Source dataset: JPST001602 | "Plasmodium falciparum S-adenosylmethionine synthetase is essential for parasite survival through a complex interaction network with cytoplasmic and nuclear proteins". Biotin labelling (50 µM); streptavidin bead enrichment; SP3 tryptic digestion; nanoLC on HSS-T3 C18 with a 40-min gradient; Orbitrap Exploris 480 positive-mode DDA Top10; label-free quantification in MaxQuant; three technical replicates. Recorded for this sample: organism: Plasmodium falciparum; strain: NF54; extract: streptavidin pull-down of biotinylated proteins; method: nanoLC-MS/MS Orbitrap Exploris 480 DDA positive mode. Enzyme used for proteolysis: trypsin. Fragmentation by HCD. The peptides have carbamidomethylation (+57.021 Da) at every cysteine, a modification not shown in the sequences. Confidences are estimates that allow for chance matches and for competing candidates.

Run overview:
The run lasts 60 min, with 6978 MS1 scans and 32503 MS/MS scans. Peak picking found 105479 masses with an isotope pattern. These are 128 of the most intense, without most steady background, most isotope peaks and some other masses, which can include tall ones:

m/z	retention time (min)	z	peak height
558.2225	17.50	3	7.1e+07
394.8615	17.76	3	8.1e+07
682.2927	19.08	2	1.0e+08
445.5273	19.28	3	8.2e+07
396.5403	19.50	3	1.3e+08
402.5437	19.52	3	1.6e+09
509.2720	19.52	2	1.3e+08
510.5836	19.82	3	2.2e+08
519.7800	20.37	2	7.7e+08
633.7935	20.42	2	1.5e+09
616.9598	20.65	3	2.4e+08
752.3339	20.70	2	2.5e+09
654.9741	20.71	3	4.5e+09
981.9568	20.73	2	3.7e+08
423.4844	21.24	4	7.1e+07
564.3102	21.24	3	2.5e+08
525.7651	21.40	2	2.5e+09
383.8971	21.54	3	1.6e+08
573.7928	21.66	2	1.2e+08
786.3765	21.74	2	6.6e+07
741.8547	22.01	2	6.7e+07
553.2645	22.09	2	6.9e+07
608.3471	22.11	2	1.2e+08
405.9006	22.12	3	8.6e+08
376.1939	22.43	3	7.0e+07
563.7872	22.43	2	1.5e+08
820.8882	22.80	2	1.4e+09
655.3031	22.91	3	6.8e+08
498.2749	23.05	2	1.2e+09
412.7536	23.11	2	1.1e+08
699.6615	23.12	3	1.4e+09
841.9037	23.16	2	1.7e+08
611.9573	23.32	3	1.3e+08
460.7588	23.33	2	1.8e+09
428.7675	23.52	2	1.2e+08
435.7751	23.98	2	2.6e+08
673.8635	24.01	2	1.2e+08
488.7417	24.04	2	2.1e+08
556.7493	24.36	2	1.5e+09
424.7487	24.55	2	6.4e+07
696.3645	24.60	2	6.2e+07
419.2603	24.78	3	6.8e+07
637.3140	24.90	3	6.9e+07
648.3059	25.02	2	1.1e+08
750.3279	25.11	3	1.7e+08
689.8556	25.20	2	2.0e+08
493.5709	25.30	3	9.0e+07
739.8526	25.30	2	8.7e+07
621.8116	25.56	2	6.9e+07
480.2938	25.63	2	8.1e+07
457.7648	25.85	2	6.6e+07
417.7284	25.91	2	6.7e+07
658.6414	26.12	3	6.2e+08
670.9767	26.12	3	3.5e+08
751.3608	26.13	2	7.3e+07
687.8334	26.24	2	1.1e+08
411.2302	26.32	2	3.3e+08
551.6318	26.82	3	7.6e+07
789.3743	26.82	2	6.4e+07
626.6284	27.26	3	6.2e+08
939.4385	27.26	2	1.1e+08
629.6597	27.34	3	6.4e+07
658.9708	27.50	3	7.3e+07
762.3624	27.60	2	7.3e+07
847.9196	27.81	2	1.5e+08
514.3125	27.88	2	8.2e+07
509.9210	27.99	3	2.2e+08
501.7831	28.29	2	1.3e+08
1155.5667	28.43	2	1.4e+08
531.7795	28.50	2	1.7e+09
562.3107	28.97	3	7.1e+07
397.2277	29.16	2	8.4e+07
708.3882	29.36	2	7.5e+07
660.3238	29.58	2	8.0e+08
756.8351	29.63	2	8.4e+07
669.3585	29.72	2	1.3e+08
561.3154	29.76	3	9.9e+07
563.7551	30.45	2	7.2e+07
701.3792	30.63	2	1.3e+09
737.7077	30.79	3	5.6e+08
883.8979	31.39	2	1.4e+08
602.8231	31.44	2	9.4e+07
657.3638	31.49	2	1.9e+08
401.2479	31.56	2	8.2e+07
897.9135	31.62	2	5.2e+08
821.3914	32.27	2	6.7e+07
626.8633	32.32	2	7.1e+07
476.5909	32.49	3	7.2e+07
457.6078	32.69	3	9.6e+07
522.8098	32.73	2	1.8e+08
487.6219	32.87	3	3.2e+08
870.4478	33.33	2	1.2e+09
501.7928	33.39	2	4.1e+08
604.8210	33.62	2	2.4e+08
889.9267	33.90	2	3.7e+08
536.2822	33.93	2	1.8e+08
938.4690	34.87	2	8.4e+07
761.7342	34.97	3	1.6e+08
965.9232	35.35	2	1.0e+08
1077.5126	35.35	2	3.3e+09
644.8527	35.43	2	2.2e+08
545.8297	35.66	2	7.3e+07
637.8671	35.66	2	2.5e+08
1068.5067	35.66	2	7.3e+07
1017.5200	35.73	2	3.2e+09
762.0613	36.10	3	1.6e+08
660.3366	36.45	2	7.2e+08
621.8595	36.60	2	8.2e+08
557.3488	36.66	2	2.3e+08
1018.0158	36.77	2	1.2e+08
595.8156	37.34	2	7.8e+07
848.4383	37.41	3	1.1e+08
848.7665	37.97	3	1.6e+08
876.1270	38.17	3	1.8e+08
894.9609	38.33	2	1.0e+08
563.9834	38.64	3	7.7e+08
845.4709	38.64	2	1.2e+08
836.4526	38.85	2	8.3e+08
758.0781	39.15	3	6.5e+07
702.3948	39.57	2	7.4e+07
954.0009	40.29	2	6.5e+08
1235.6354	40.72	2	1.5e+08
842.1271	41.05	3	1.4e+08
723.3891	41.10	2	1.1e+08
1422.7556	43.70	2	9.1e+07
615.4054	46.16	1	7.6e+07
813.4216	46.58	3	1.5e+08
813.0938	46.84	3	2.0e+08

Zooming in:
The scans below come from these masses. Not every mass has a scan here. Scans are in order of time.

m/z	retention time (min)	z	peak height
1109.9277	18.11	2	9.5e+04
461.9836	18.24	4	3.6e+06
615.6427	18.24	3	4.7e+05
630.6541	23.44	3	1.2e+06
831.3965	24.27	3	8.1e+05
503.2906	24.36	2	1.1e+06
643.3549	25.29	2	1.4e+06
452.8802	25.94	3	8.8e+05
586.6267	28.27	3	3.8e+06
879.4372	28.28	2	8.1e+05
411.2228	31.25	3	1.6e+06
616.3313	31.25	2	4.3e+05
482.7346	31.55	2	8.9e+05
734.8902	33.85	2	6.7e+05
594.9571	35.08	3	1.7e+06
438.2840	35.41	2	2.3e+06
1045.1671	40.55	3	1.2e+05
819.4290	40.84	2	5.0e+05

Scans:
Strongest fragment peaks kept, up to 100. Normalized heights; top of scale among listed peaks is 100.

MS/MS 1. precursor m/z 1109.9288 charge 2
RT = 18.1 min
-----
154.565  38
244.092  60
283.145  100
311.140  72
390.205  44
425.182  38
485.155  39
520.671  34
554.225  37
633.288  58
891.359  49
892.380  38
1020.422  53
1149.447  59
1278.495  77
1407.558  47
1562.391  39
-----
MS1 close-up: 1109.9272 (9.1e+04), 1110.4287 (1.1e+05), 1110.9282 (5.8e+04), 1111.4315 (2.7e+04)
Proposed sequence: FYNEEEEEEEEENENEK (very high)
Fragment assignments: 283.145 -> a2+, 1278.495 -> y10+, 311.140 -> b2+, 244.092 -> internal-NE, 1149.447 -> y9+, 633.288 -> y5+, 1020.422 -> y8+, 891.359 -> y7+, 1407.558 -> y11+, 390.205 -> y3+, 425.182 -> b3+, 554.225 -> b4+

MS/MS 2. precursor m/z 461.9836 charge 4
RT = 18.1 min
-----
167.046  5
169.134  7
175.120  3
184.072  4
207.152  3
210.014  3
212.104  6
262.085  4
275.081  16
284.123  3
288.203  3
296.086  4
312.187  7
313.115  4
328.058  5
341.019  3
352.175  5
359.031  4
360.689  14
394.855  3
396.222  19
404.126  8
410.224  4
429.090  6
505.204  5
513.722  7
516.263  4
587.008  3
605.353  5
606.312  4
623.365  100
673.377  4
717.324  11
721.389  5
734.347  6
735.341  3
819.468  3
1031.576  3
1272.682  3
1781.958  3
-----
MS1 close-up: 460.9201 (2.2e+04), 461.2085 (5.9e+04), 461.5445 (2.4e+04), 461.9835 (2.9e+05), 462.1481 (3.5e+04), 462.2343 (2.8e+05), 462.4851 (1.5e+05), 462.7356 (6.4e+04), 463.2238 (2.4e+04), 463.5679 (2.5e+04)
Proposed sequence: NCEPGEKPNPVPTHLR (high)
Fragment assignments: 623.365 -> y5+, 275.081 -> b2+, 404.126 -> b3+, 312.187 -> y5++, 513.722 -> b9++, 212.104 -> internal-PN, 721.389 -> y13++, 605.353 -> y5-H2O+, 505.204 -> b9-NH3++, 819.468 -> y7+, 175.120 -> y1+, 284.123 -> internal-EPG, 288.203 -> y2+

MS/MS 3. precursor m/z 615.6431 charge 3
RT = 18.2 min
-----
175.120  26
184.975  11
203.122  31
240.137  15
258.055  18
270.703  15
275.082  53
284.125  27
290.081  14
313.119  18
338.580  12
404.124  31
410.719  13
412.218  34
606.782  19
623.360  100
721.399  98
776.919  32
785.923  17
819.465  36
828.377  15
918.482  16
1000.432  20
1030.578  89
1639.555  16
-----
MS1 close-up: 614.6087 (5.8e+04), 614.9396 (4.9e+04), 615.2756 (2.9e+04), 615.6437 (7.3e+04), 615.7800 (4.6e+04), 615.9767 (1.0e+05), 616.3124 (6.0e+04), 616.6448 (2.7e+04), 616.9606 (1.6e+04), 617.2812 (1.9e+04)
The same neutral mass as scan 2, at another charge and at about the same time. Recurring here: that scan's b2+, b3+, y1+, y5+ and y13++.
Proposed sequence: NCEPGEKPNPVPTHLR (high)
Fragment assignments: 623.360 -> y5+, 721.399 -> y13++, 1030.578 -> y9+, 275.082 -> b2+, 412.218 -> internal-PGEK, 776.919 -> y14-H2O++, 404.124 -> b3+, 284.125 -> internal-EPG, 175.120 -> y1+, 258.055 -> b2-NH3+, 785.923 -> y14++, 290.081 -> internal-CE

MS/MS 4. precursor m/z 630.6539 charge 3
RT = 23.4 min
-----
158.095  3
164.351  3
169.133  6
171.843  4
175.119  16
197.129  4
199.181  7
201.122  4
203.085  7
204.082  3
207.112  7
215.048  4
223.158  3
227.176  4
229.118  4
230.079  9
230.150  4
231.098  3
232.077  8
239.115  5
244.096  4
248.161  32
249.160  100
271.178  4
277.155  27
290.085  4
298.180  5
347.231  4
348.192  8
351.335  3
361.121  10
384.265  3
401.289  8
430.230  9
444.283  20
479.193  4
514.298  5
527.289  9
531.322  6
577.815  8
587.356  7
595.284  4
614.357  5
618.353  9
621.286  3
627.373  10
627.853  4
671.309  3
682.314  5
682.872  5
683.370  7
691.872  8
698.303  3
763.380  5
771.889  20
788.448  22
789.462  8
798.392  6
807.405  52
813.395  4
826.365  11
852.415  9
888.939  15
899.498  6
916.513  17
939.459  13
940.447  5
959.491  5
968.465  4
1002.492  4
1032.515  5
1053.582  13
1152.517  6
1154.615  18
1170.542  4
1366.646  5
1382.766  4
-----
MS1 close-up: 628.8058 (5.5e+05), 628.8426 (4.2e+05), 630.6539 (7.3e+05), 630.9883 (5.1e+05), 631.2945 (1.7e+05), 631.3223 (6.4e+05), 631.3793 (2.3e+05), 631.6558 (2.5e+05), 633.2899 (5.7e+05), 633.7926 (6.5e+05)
Proposed sequence: no reliable match

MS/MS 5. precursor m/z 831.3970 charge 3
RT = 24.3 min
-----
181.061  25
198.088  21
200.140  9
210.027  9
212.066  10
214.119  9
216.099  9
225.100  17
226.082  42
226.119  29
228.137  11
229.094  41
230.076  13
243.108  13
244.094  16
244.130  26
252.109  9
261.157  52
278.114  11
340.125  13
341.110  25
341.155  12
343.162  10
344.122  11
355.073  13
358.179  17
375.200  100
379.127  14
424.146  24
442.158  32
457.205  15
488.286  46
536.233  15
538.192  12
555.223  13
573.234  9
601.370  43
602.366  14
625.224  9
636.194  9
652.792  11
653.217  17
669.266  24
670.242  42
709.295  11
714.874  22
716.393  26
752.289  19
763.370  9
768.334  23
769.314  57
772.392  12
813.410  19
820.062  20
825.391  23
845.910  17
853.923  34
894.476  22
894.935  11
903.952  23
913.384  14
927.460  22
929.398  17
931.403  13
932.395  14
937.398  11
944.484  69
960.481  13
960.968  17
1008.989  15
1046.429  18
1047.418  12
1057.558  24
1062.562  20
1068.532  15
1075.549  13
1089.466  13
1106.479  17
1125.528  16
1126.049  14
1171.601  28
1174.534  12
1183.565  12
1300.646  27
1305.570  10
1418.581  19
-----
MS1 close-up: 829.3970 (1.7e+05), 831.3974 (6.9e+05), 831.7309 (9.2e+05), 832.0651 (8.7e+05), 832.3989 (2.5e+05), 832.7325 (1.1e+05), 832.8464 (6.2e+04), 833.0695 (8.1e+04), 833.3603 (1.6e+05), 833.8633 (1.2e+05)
Proposed sequence: QNDTNNVYDKENLNNDLLNNK (very high)
Fragment assignments: 375.200 -> y3+, 944.484 -> y8+, 769.314 -> b7-NH3+, 261.157 -> y2+, 488.286 -> y4+, 601.370 -> y5+, 670.242 -> b6-NH3+, 226.082 -> b2-NH3+, 229.094 -> internal-NN, 853.923 -> y14++, 442.158 -> b4-NH3+, 1171.601 -> y10+, 1300.646 -> y11+, 244.130 -> y2-NH3+, 716.393 -> y6+, 341.110 -> b3-NH3+, 669.266 -> b6-H2O+, 1057.558 -> y9+, 768.334 -> b7-H2O+, 825.391 -> parent-H2O+++, 927.460 -> y8-NH3+, 714.874 -> y12++, 198.088 -> internal-TN-H2O, 813.410 -> y7-NH3+, 1418.581 -> b12-NH3+, 1046.429 -> b9-H2O+, 225.100 -> b2-H2O+, 358.179 -> y3-NH3+, 1125.528 -> y19++, 244.094 -> internal-EN, 536.233 -> internal-YDKE, 1008.989 -> y17-NH3++, 457.205 -> internal-LNND, 555.223 -> b5-H2O+, 230.076 -> internal-ND, 960.481 -> y16++, 931.403 -> b8-H2O+, 243.108 -> b2+, 340.125 -> b3-H2O+, 772.392 -> y13++, 1174.534 -> b10-H2O+, 1047.418 -> b9-NH3+, 937.398 -> b16-H2O++, 709.295 -> b12-H2O++, 344.122 -> internal-NND, 228.137 -> internal-NL, 894.935 -> y15-NH3++, 343.162 -> internal-NDL, 763.370 -> y13-H2O++, 200.140 -> internal-NL-CO, 573.234 -> b5+, 214.119 -> internal-NV, 216.099 -> internal-TN

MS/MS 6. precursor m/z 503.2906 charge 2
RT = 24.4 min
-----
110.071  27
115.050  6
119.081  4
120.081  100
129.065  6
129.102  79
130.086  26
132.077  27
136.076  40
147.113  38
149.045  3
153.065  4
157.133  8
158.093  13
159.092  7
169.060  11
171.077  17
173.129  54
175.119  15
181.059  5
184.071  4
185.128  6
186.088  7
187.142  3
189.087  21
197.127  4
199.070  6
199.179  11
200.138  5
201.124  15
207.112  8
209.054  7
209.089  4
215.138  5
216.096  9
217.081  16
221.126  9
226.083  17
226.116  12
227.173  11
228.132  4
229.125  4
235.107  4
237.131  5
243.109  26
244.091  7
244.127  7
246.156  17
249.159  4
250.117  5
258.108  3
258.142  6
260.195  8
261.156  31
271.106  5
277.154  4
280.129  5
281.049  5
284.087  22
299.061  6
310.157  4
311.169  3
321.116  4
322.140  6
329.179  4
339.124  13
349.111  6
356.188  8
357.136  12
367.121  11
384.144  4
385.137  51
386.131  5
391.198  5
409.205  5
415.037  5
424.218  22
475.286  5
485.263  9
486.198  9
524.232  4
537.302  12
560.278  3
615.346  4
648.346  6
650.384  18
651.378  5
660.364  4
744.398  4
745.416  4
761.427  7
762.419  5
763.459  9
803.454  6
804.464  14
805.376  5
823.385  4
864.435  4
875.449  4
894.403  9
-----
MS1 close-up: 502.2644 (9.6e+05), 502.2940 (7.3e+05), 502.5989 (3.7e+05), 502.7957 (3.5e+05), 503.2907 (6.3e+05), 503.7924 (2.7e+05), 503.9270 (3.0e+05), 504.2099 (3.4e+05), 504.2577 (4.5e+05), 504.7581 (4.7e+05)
Proposed sequence: NQLLIYNK (very high)
Fragment assignments: 129.102 -> y1-H2O+, 136.076 -> Imm-Y, 147.113 -> y1+, 261.156 -> y2+, 130.086 -> y1-NH3+, 243.109 -> b2+, 424.218 -> y3+, 650.384 -> y5+, 226.083 -> b2-NH3+, 537.302 -> y4+, 763.459 -> y6+, 356.188 -> b3+, 244.127 -> y2-NH3+, 391.198 -> internal-IYN, 745.416 -> b6+

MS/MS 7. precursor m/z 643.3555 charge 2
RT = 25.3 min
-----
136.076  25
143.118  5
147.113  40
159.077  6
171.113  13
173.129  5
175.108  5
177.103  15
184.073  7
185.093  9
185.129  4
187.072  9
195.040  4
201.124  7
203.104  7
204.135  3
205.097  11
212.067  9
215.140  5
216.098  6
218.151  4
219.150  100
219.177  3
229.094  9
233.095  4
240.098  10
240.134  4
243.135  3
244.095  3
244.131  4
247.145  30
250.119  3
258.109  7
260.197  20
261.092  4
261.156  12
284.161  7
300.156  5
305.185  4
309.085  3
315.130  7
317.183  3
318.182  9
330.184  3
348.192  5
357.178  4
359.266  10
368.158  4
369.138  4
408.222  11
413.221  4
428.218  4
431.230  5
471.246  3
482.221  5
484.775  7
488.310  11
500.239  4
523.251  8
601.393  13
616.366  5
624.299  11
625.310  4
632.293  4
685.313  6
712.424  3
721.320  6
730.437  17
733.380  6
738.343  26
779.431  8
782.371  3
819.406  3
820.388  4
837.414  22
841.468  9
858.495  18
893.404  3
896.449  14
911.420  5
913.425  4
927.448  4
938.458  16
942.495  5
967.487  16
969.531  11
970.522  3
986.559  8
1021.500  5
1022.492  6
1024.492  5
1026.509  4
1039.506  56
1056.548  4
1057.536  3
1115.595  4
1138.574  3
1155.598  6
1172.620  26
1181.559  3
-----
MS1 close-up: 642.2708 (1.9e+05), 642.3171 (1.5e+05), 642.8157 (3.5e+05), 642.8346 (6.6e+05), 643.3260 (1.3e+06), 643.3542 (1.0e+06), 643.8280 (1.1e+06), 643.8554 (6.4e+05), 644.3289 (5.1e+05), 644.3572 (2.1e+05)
Proposed sequence: IGEQQEIEVIK (very high)
Fragment assignments: 147.113 -> y1+, 1172.620 -> y10+, 260.197 -> y2+, 858.495 -> y7+, 730.437 -> y6+, 171.113 -> b2+, 601.393 -> y5+, 488.310 -> y4+, 969.531 -> y8-NH3+, 359.266 -> y3+, 841.468 -> y7-NH3+, 986.559 -> y8+, 315.130 -> internal-GEQ, 484.775 -> y8-H2O++, 685.313 -> b6+, 1155.598 -> y10-NH3+, 300.156 -> b3+, 143.118 -> a2+, 428.218 -> b4+, 500.239 -> internal-QEIE, 1026.509 -> b9+, 1115.595 -> y9+, 927.448 -> b8+, 712.424 -> y6-H2O+, 471.246 -> internal-EIEV
Probably mixed in: FVTTVNTDFNK/2 at m/z 643.33, with 247.145 -> b2+, 261.156 -> y2+, 348.192 -> b3+, 408.222 -> y3+, 523.251 -> y4+, 624.299 -> y5+, 738.343 -> y6+, 837.414 -> y7+, 938.458 -> y8+, 1039.506 -> y9+, 1138.574 -> y10+

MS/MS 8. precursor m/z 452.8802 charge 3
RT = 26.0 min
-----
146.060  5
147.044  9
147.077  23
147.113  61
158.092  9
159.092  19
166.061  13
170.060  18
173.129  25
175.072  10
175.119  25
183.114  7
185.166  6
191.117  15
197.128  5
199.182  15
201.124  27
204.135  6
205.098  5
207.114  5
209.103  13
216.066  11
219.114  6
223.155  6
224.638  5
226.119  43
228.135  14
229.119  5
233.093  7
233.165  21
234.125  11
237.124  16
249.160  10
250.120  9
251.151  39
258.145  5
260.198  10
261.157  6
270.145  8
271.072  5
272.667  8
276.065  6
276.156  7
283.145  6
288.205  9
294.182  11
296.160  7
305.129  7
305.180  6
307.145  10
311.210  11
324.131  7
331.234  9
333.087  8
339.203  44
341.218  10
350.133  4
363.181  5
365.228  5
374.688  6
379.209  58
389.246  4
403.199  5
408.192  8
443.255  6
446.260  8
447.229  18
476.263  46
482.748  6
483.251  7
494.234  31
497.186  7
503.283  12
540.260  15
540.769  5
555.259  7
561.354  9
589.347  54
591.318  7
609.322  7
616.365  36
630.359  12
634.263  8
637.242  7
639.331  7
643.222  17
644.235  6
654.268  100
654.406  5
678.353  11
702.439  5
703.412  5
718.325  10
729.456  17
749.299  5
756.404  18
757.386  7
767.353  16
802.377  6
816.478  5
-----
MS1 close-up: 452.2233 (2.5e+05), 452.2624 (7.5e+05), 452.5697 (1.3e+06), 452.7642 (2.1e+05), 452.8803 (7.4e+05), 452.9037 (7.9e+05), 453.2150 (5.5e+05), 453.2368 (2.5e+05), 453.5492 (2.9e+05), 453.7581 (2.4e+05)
Proposed sequence: NYDAHFYDALK (high)
Fragment assignments: 147.113 -> y1+, 447.229 -> y7++, 540.260 -> y9++, 260.198 -> y2+, 331.234 -> y3+, 250.120 -> a2+, 446.260 -> y4+, 609.322 -> y5+, 483.251 -> y8++ iso1, 591.318 -> y5-H2O+, 296.160 -> y5-H2O++, 482.748 -> y8++
Probably mixed in: IHPQIICDGFR/3 at m/z 452.57, with 175.119 -> y1+, 251.151 -> b2+, 379.209 -> y3+, 476.263 -> b4+, 494.234 -> y4+, 589.347 -> b5+, 654.268 -> y5+, 767.353 -> y6+

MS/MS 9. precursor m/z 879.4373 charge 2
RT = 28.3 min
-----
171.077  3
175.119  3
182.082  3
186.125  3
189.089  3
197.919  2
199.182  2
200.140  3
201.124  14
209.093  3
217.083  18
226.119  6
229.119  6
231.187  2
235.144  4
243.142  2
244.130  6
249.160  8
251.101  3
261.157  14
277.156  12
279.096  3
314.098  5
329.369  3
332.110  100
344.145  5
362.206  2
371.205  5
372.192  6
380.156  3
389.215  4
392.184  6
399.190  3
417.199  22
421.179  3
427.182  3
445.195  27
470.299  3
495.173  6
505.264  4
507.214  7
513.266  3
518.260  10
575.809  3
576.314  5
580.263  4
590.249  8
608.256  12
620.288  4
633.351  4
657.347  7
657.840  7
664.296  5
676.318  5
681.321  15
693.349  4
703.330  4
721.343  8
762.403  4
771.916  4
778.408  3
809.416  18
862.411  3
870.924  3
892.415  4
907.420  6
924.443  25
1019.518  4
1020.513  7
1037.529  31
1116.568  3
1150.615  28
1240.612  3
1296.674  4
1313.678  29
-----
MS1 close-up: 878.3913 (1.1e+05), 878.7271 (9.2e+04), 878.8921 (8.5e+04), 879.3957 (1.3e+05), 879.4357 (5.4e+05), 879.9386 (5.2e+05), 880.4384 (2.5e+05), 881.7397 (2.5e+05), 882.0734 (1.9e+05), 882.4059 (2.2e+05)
Proposed sequence: TDDIYLLDKYEQNK (very high)
Fragment assignments: 332.110 -> b3+, 1037.529 -> y8+, 1313.678 -> y10+, 1150.615 -> y9+, 445.195 -> b4+, 924.443 -> y7+, 417.199 -> a4+, 809.416 -> y6+, 217.083 -> b2+, 681.321 -> y5+, 201.124 -> internal-DI-CO, 261.157 -> y2+, 608.256 -> b5+, 277.156 -> internal-IY, 518.260 -> y4+, 249.160 -> internal-IY-CO, 721.343 -> b6+, 590.249 -> b5-H2O+, 657.347 -> y10++, 507.214 -> internal-DDIY, 392.184 -> internal-DIY, 907.420 -> y7-NH3+, 229.119 -> internal-DI, 244.130 -> y2-NH3+, 372.192 -> y3-NH3+, 314.098 -> b3-H2O+, 344.145 -> internal-DDI, 371.205 -> y3-H2O+, 664.296 -> y5-NH3+, 693.349 -> a6+, 580.263 -> a5+, 389.215 -> y3+, 505.264 -> internal-DIYL, 1019.518 -> y8-H2O+, 703.330 -> b6-H2O+, 870.924 -> parent-NH3++, 1240.612 -> b10+, 470.299 -> internal-LLDK, 189.089 -> a2+, 575.809 -> y9++, 427.182 -> b4-H2O+

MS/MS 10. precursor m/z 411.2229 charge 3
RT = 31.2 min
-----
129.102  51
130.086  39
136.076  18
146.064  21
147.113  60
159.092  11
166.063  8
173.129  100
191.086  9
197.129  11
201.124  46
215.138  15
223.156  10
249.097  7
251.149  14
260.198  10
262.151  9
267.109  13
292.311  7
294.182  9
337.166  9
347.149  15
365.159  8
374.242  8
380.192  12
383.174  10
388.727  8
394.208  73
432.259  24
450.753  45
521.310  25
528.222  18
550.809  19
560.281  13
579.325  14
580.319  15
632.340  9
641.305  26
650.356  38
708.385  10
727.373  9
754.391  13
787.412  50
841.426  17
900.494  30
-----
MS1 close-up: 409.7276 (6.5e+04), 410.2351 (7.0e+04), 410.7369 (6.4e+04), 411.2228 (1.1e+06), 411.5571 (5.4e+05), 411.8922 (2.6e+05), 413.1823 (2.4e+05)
Proposed sequence: MSILHEFNIK (very high)
Fragment assignments: 173.129 -> internal-SI-CO, 394.208 -> y6++, 147.113 -> y1+, 129.102 -> y1-H2O+, 787.412 -> y6+, 201.124 -> internal-SI, 450.753 -> y7++, 130.086 -> y1-NH3+, 650.356 -> y5+, 900.494 -> y7+, 521.310 -> y4+, 550.809 -> y9++, 528.222 -> internal-HEFN, 251.149 -> internal-LH, 267.109 -> internal-HE, 380.192 -> internal-LHE, 223.156 -> internal-LH-CO, 260.198 -> y2+, 632.340 -> y5-H2O+, 191.086 -> a2+, 374.242 -> y3+, 249.097 -> internal-HE-H2O

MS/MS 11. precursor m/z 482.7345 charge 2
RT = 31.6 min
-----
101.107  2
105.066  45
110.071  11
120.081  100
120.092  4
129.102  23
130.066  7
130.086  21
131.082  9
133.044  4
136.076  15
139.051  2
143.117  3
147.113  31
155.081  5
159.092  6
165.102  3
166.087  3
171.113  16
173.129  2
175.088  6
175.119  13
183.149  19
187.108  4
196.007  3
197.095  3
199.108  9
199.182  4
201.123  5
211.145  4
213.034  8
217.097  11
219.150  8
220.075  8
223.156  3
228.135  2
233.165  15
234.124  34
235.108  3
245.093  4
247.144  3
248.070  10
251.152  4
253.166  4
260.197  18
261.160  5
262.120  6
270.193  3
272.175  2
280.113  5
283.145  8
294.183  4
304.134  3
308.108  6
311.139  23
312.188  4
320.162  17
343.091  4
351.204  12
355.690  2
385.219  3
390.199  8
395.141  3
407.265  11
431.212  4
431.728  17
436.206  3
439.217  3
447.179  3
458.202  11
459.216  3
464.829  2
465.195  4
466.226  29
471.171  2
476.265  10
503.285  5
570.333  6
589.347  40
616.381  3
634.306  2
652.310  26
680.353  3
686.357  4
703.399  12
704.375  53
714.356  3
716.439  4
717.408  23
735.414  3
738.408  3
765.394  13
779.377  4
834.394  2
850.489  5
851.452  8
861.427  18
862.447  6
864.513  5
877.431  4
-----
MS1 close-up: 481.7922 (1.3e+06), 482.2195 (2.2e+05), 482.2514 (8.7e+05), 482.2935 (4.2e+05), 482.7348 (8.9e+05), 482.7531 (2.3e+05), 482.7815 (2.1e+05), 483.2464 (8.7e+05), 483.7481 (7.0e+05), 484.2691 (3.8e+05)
Proposed sequence: SCFYFLK (very high)
Fragment assignments: 120.081 -> Imm-F, 147.113 -> y1+, 129.102 -> y1-H2O+, 717.408 -> y5+, 130.086 -> y1-NH3+, 260.197 -> y2+, 136.076 -> Imm-Y, 407.265 -> y3+, 248.070 -> b2+, 220.075 -> a2+, 570.333 -> y4+, 133.044 -> Imm-C(cam), 877.431 -> y6+, 395.141 -> b3+, 439.217 -> y6++, 471.171 -> internal-CFY, 101.107 -> Imm-K

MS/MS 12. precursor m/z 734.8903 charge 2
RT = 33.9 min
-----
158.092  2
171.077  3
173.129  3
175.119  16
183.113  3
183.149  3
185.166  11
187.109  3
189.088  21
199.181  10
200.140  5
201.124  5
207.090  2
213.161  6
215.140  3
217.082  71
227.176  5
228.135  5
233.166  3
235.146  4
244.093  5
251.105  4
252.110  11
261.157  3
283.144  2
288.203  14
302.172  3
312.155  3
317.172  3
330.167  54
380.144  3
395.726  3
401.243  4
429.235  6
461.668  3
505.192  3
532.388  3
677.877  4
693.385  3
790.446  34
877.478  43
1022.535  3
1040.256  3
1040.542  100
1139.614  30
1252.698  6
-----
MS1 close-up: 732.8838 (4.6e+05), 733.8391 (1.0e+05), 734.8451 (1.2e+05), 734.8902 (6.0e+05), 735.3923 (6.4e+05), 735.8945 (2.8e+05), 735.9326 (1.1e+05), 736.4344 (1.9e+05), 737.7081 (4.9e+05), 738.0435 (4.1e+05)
Proposed sequence: SELVYSPYLLER (very high)
Fragment assignments: 1040.542 -> y8+, 217.082 -> b2+, 330.167 -> b3+, 877.478 -> y7+, 790.446 -> y6+, 1139.614 -> y9+, 189.088 -> a2+, 175.119 -> y1+, 185.166 -> internal-LV-CO, 199.181 -> internal-LL-CO, 429.235 -> b4+, 213.161 -> internal-LV, 1252.698 -> y10+, 227.176 -> internal-LL, 401.243 -> a4+, 251.105 -> internal-YS, 1022.535 -> y8-H2O+, 395.726 -> y6++, 312.155 -> b3-H2O+, 302.172 -> a3+, 158.092 -> y1-NH3+

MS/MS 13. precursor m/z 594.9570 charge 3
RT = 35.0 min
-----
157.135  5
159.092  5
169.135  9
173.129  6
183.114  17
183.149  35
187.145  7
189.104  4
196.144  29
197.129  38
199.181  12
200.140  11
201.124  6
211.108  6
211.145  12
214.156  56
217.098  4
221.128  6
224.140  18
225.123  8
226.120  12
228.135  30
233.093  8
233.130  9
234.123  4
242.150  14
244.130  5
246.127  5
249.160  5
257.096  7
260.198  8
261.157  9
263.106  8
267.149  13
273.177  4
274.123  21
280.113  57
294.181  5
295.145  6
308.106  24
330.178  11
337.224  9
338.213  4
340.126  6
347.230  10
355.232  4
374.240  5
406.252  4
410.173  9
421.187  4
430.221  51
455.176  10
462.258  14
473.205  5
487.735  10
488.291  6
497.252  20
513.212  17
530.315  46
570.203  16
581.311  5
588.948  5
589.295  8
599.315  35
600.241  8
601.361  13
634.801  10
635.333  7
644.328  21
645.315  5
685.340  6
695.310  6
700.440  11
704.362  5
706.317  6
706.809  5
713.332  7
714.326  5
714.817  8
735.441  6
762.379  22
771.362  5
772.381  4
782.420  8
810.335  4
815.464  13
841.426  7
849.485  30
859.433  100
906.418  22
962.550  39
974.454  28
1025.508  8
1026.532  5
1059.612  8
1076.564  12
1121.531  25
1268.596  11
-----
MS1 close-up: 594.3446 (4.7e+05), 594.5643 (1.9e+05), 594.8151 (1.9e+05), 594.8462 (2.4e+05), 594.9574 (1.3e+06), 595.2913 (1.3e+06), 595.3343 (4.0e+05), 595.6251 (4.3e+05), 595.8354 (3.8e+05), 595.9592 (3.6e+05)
Proposed sequence: QIICFFDPYHDSIK (very high)
Fragment assignments: 859.433 -> y7+, 280.113 -> internal-CF-CO, 214.156 -> a2+, 430.221 -> y7++, 599.315 -> y5+, 974.454 -> y8+, 1121.531 -> y9+, 308.106 -> internal-CF, 762.379 -> y6+, 906.418 -> b7-H2O+, 644.328 -> b5-H2O+, 274.123 -> internal-IC, 497.252 -> b4-H2O+, 224.140 -> b2-H2O+, 183.114 -> internal-SI-H2O, 513.212 -> internal-DPYH, 570.203 -> internal-CFFD, 462.258 -> y4+, 242.150 -> b2+, 267.149 -> internal-FF-CO, 1268.596 -> y10+, 347.230 -> y3+, 455.176 -> internal-CFF, 634.801 -> y10++, 487.735 -> y8++, 410.173 -> internal-FFD, 337.224 -> b3-H2O+, 714.817 -> y11++, 225.123 -> b2-NH3+, 260.198 -> y2+, 600.241 -> internal-PYHDS, 841.426 -> y7-H2O+, 201.124 -> internal-SI, 173.129 -> internal-SI-CO, 295.145 -> internal-FF, 340.126 -> internal-HDS, 581.311 -> y5-H2O+, 645.315 -> b5-NH3+, 588.948 -> parent-H2O+++, 771.362 -> y12++, 246.127 -> internal-IC-CO, 355.232 -> b3+, 338.213 -> b3-NH3+

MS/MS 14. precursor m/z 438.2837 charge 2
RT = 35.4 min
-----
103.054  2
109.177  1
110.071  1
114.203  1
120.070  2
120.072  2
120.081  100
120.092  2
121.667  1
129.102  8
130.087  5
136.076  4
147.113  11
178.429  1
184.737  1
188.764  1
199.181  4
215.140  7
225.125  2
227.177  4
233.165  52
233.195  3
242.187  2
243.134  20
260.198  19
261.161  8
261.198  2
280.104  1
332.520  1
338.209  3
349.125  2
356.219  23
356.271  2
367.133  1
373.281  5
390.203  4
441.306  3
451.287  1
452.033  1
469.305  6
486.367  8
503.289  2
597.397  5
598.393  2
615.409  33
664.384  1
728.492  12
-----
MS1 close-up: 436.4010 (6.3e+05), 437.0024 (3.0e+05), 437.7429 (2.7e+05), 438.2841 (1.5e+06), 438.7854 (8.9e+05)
Proposed sequence: FIELIIK (very high)
Fragment assignments: 120.081 -> Imm-F, 233.165 -> a2+, 615.409 -> y5+, 356.219 -> internal-IEL, 243.134 -> internal-IE, 260.198 -> y2+, 728.492 -> y6+, 147.113 -> y1+, 261.161 -> b2+, 129.102 -> y1-H2O+, 486.367 -> y4+, 215.140 -> internal-IE-CO, 469.305 -> internal-IELI, 597.397 -> y5-H2O+, 130.087 -> y1-NH3+, 373.281 -> y3+, 199.181 -> internal-LI-CO, 390.203 -> b3+, 227.177 -> internal-LI, 338.209 -> internal-IEL-H2O, 503.289 -> b4+, 242.187 -> y2-H2O+, 225.125 -> internal-IE-H2O

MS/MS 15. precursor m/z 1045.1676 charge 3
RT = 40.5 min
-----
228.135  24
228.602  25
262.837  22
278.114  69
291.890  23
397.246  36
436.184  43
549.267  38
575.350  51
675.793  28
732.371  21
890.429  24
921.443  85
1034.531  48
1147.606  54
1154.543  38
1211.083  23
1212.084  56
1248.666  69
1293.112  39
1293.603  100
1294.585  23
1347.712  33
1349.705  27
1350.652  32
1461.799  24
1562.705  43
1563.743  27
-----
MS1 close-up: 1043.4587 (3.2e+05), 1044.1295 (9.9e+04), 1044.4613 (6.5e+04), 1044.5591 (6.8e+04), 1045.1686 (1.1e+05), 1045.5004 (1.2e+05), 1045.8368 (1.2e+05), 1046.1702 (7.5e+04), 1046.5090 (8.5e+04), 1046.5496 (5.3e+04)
Proposed sequence: SAYNLYNFMTENSHNVTLICADSIISR (high)
Fragment assignments: 1293.603 -> y22++ iso1, 921.443 -> y8+, 278.114 -> internal-YN, 1248.666 -> y11+, 1147.606 -> y10+, 575.350 -> y5+, 1034.531 -> y9+, 436.184 -> b4+, 1293.112 -> y22++, 1154.543 -> y20++, 549.267 -> b5+, 1347.712 -> y12+, 1461.799 -> y13+, 228.135 -> internal-NL

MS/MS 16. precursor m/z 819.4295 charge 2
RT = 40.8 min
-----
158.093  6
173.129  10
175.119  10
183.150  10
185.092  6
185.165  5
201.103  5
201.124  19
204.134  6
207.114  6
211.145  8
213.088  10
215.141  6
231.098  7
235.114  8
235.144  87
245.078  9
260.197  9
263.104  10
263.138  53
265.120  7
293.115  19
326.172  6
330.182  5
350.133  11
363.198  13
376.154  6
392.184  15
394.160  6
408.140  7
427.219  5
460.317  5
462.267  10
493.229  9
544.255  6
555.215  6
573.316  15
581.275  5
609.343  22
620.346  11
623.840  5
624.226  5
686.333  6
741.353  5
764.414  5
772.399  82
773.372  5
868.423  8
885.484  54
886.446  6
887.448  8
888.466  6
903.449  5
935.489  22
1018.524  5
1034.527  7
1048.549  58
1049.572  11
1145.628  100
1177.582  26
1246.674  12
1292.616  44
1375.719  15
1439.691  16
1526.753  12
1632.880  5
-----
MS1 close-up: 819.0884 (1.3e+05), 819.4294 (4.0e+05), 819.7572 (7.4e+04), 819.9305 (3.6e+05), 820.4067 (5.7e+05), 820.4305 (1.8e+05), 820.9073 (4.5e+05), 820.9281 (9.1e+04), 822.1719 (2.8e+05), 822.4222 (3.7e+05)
Proposed sequence: VYETPLDSLCSIIK (very high)
Fragment assignments: 1145.628 -> y10+, 235.144 -> a2+, 263.138 -> b2+, 935.489 -> y8+, 573.316 -> y10++, 392.184 -> b3+, 1375.719 -> y12+, 1246.674 -> y11+, 620.346 -> y5+, 493.229 -> b4+, 260.197 -> y2+, 376.154 -> internal-YET-H2O, 394.160 -> internal-YET, 326.172 -> internal-PLD, 460.317 -> y4+, 1018.524 -> b9+, 623.840 -> y11++, 427.219 -> internal-TPLD
Probably mixed in: LSFDEYIYFVSTR/2 at m/z 820.40, with 175.119 -> y1+, 201.124 -> b2+, 363.198 -> y3+, 462.267 -> y4+, 772.399 -> y6+, 885.484 -> y7+, 1048.549 -> y8+, 1292.616 -> y10+, 1439.691 -> y11+

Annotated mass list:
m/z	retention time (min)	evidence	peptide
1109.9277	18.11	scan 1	FYNEEEEEEEEENENEK
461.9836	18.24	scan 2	NCEPGEKPNPVPTHLR
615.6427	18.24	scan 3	NCEPGEKPNPVPTHLR
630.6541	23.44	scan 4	unlabelled
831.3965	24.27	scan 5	QNDTNNVYDKENLNNDLLNNK
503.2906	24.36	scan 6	NQLLIYNK
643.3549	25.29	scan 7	IGEQQEIEVIK
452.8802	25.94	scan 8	NYDAHFYDALK
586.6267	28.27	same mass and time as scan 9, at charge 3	TDDIYLLDKYEQNK
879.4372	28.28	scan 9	TDDIYLLDKYEQNK
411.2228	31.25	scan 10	MSILHEFNIK
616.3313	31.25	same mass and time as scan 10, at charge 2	MSILHEFNIK
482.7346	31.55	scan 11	SCFYFLK
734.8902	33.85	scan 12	SELVYSPYLLER
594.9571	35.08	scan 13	QIICFFDPYHDSIK
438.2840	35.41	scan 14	FIELIIK
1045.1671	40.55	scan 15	SAYNLYNFMTENSHNVTLICADSIISR
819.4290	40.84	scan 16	VYETPLDSLCSIIK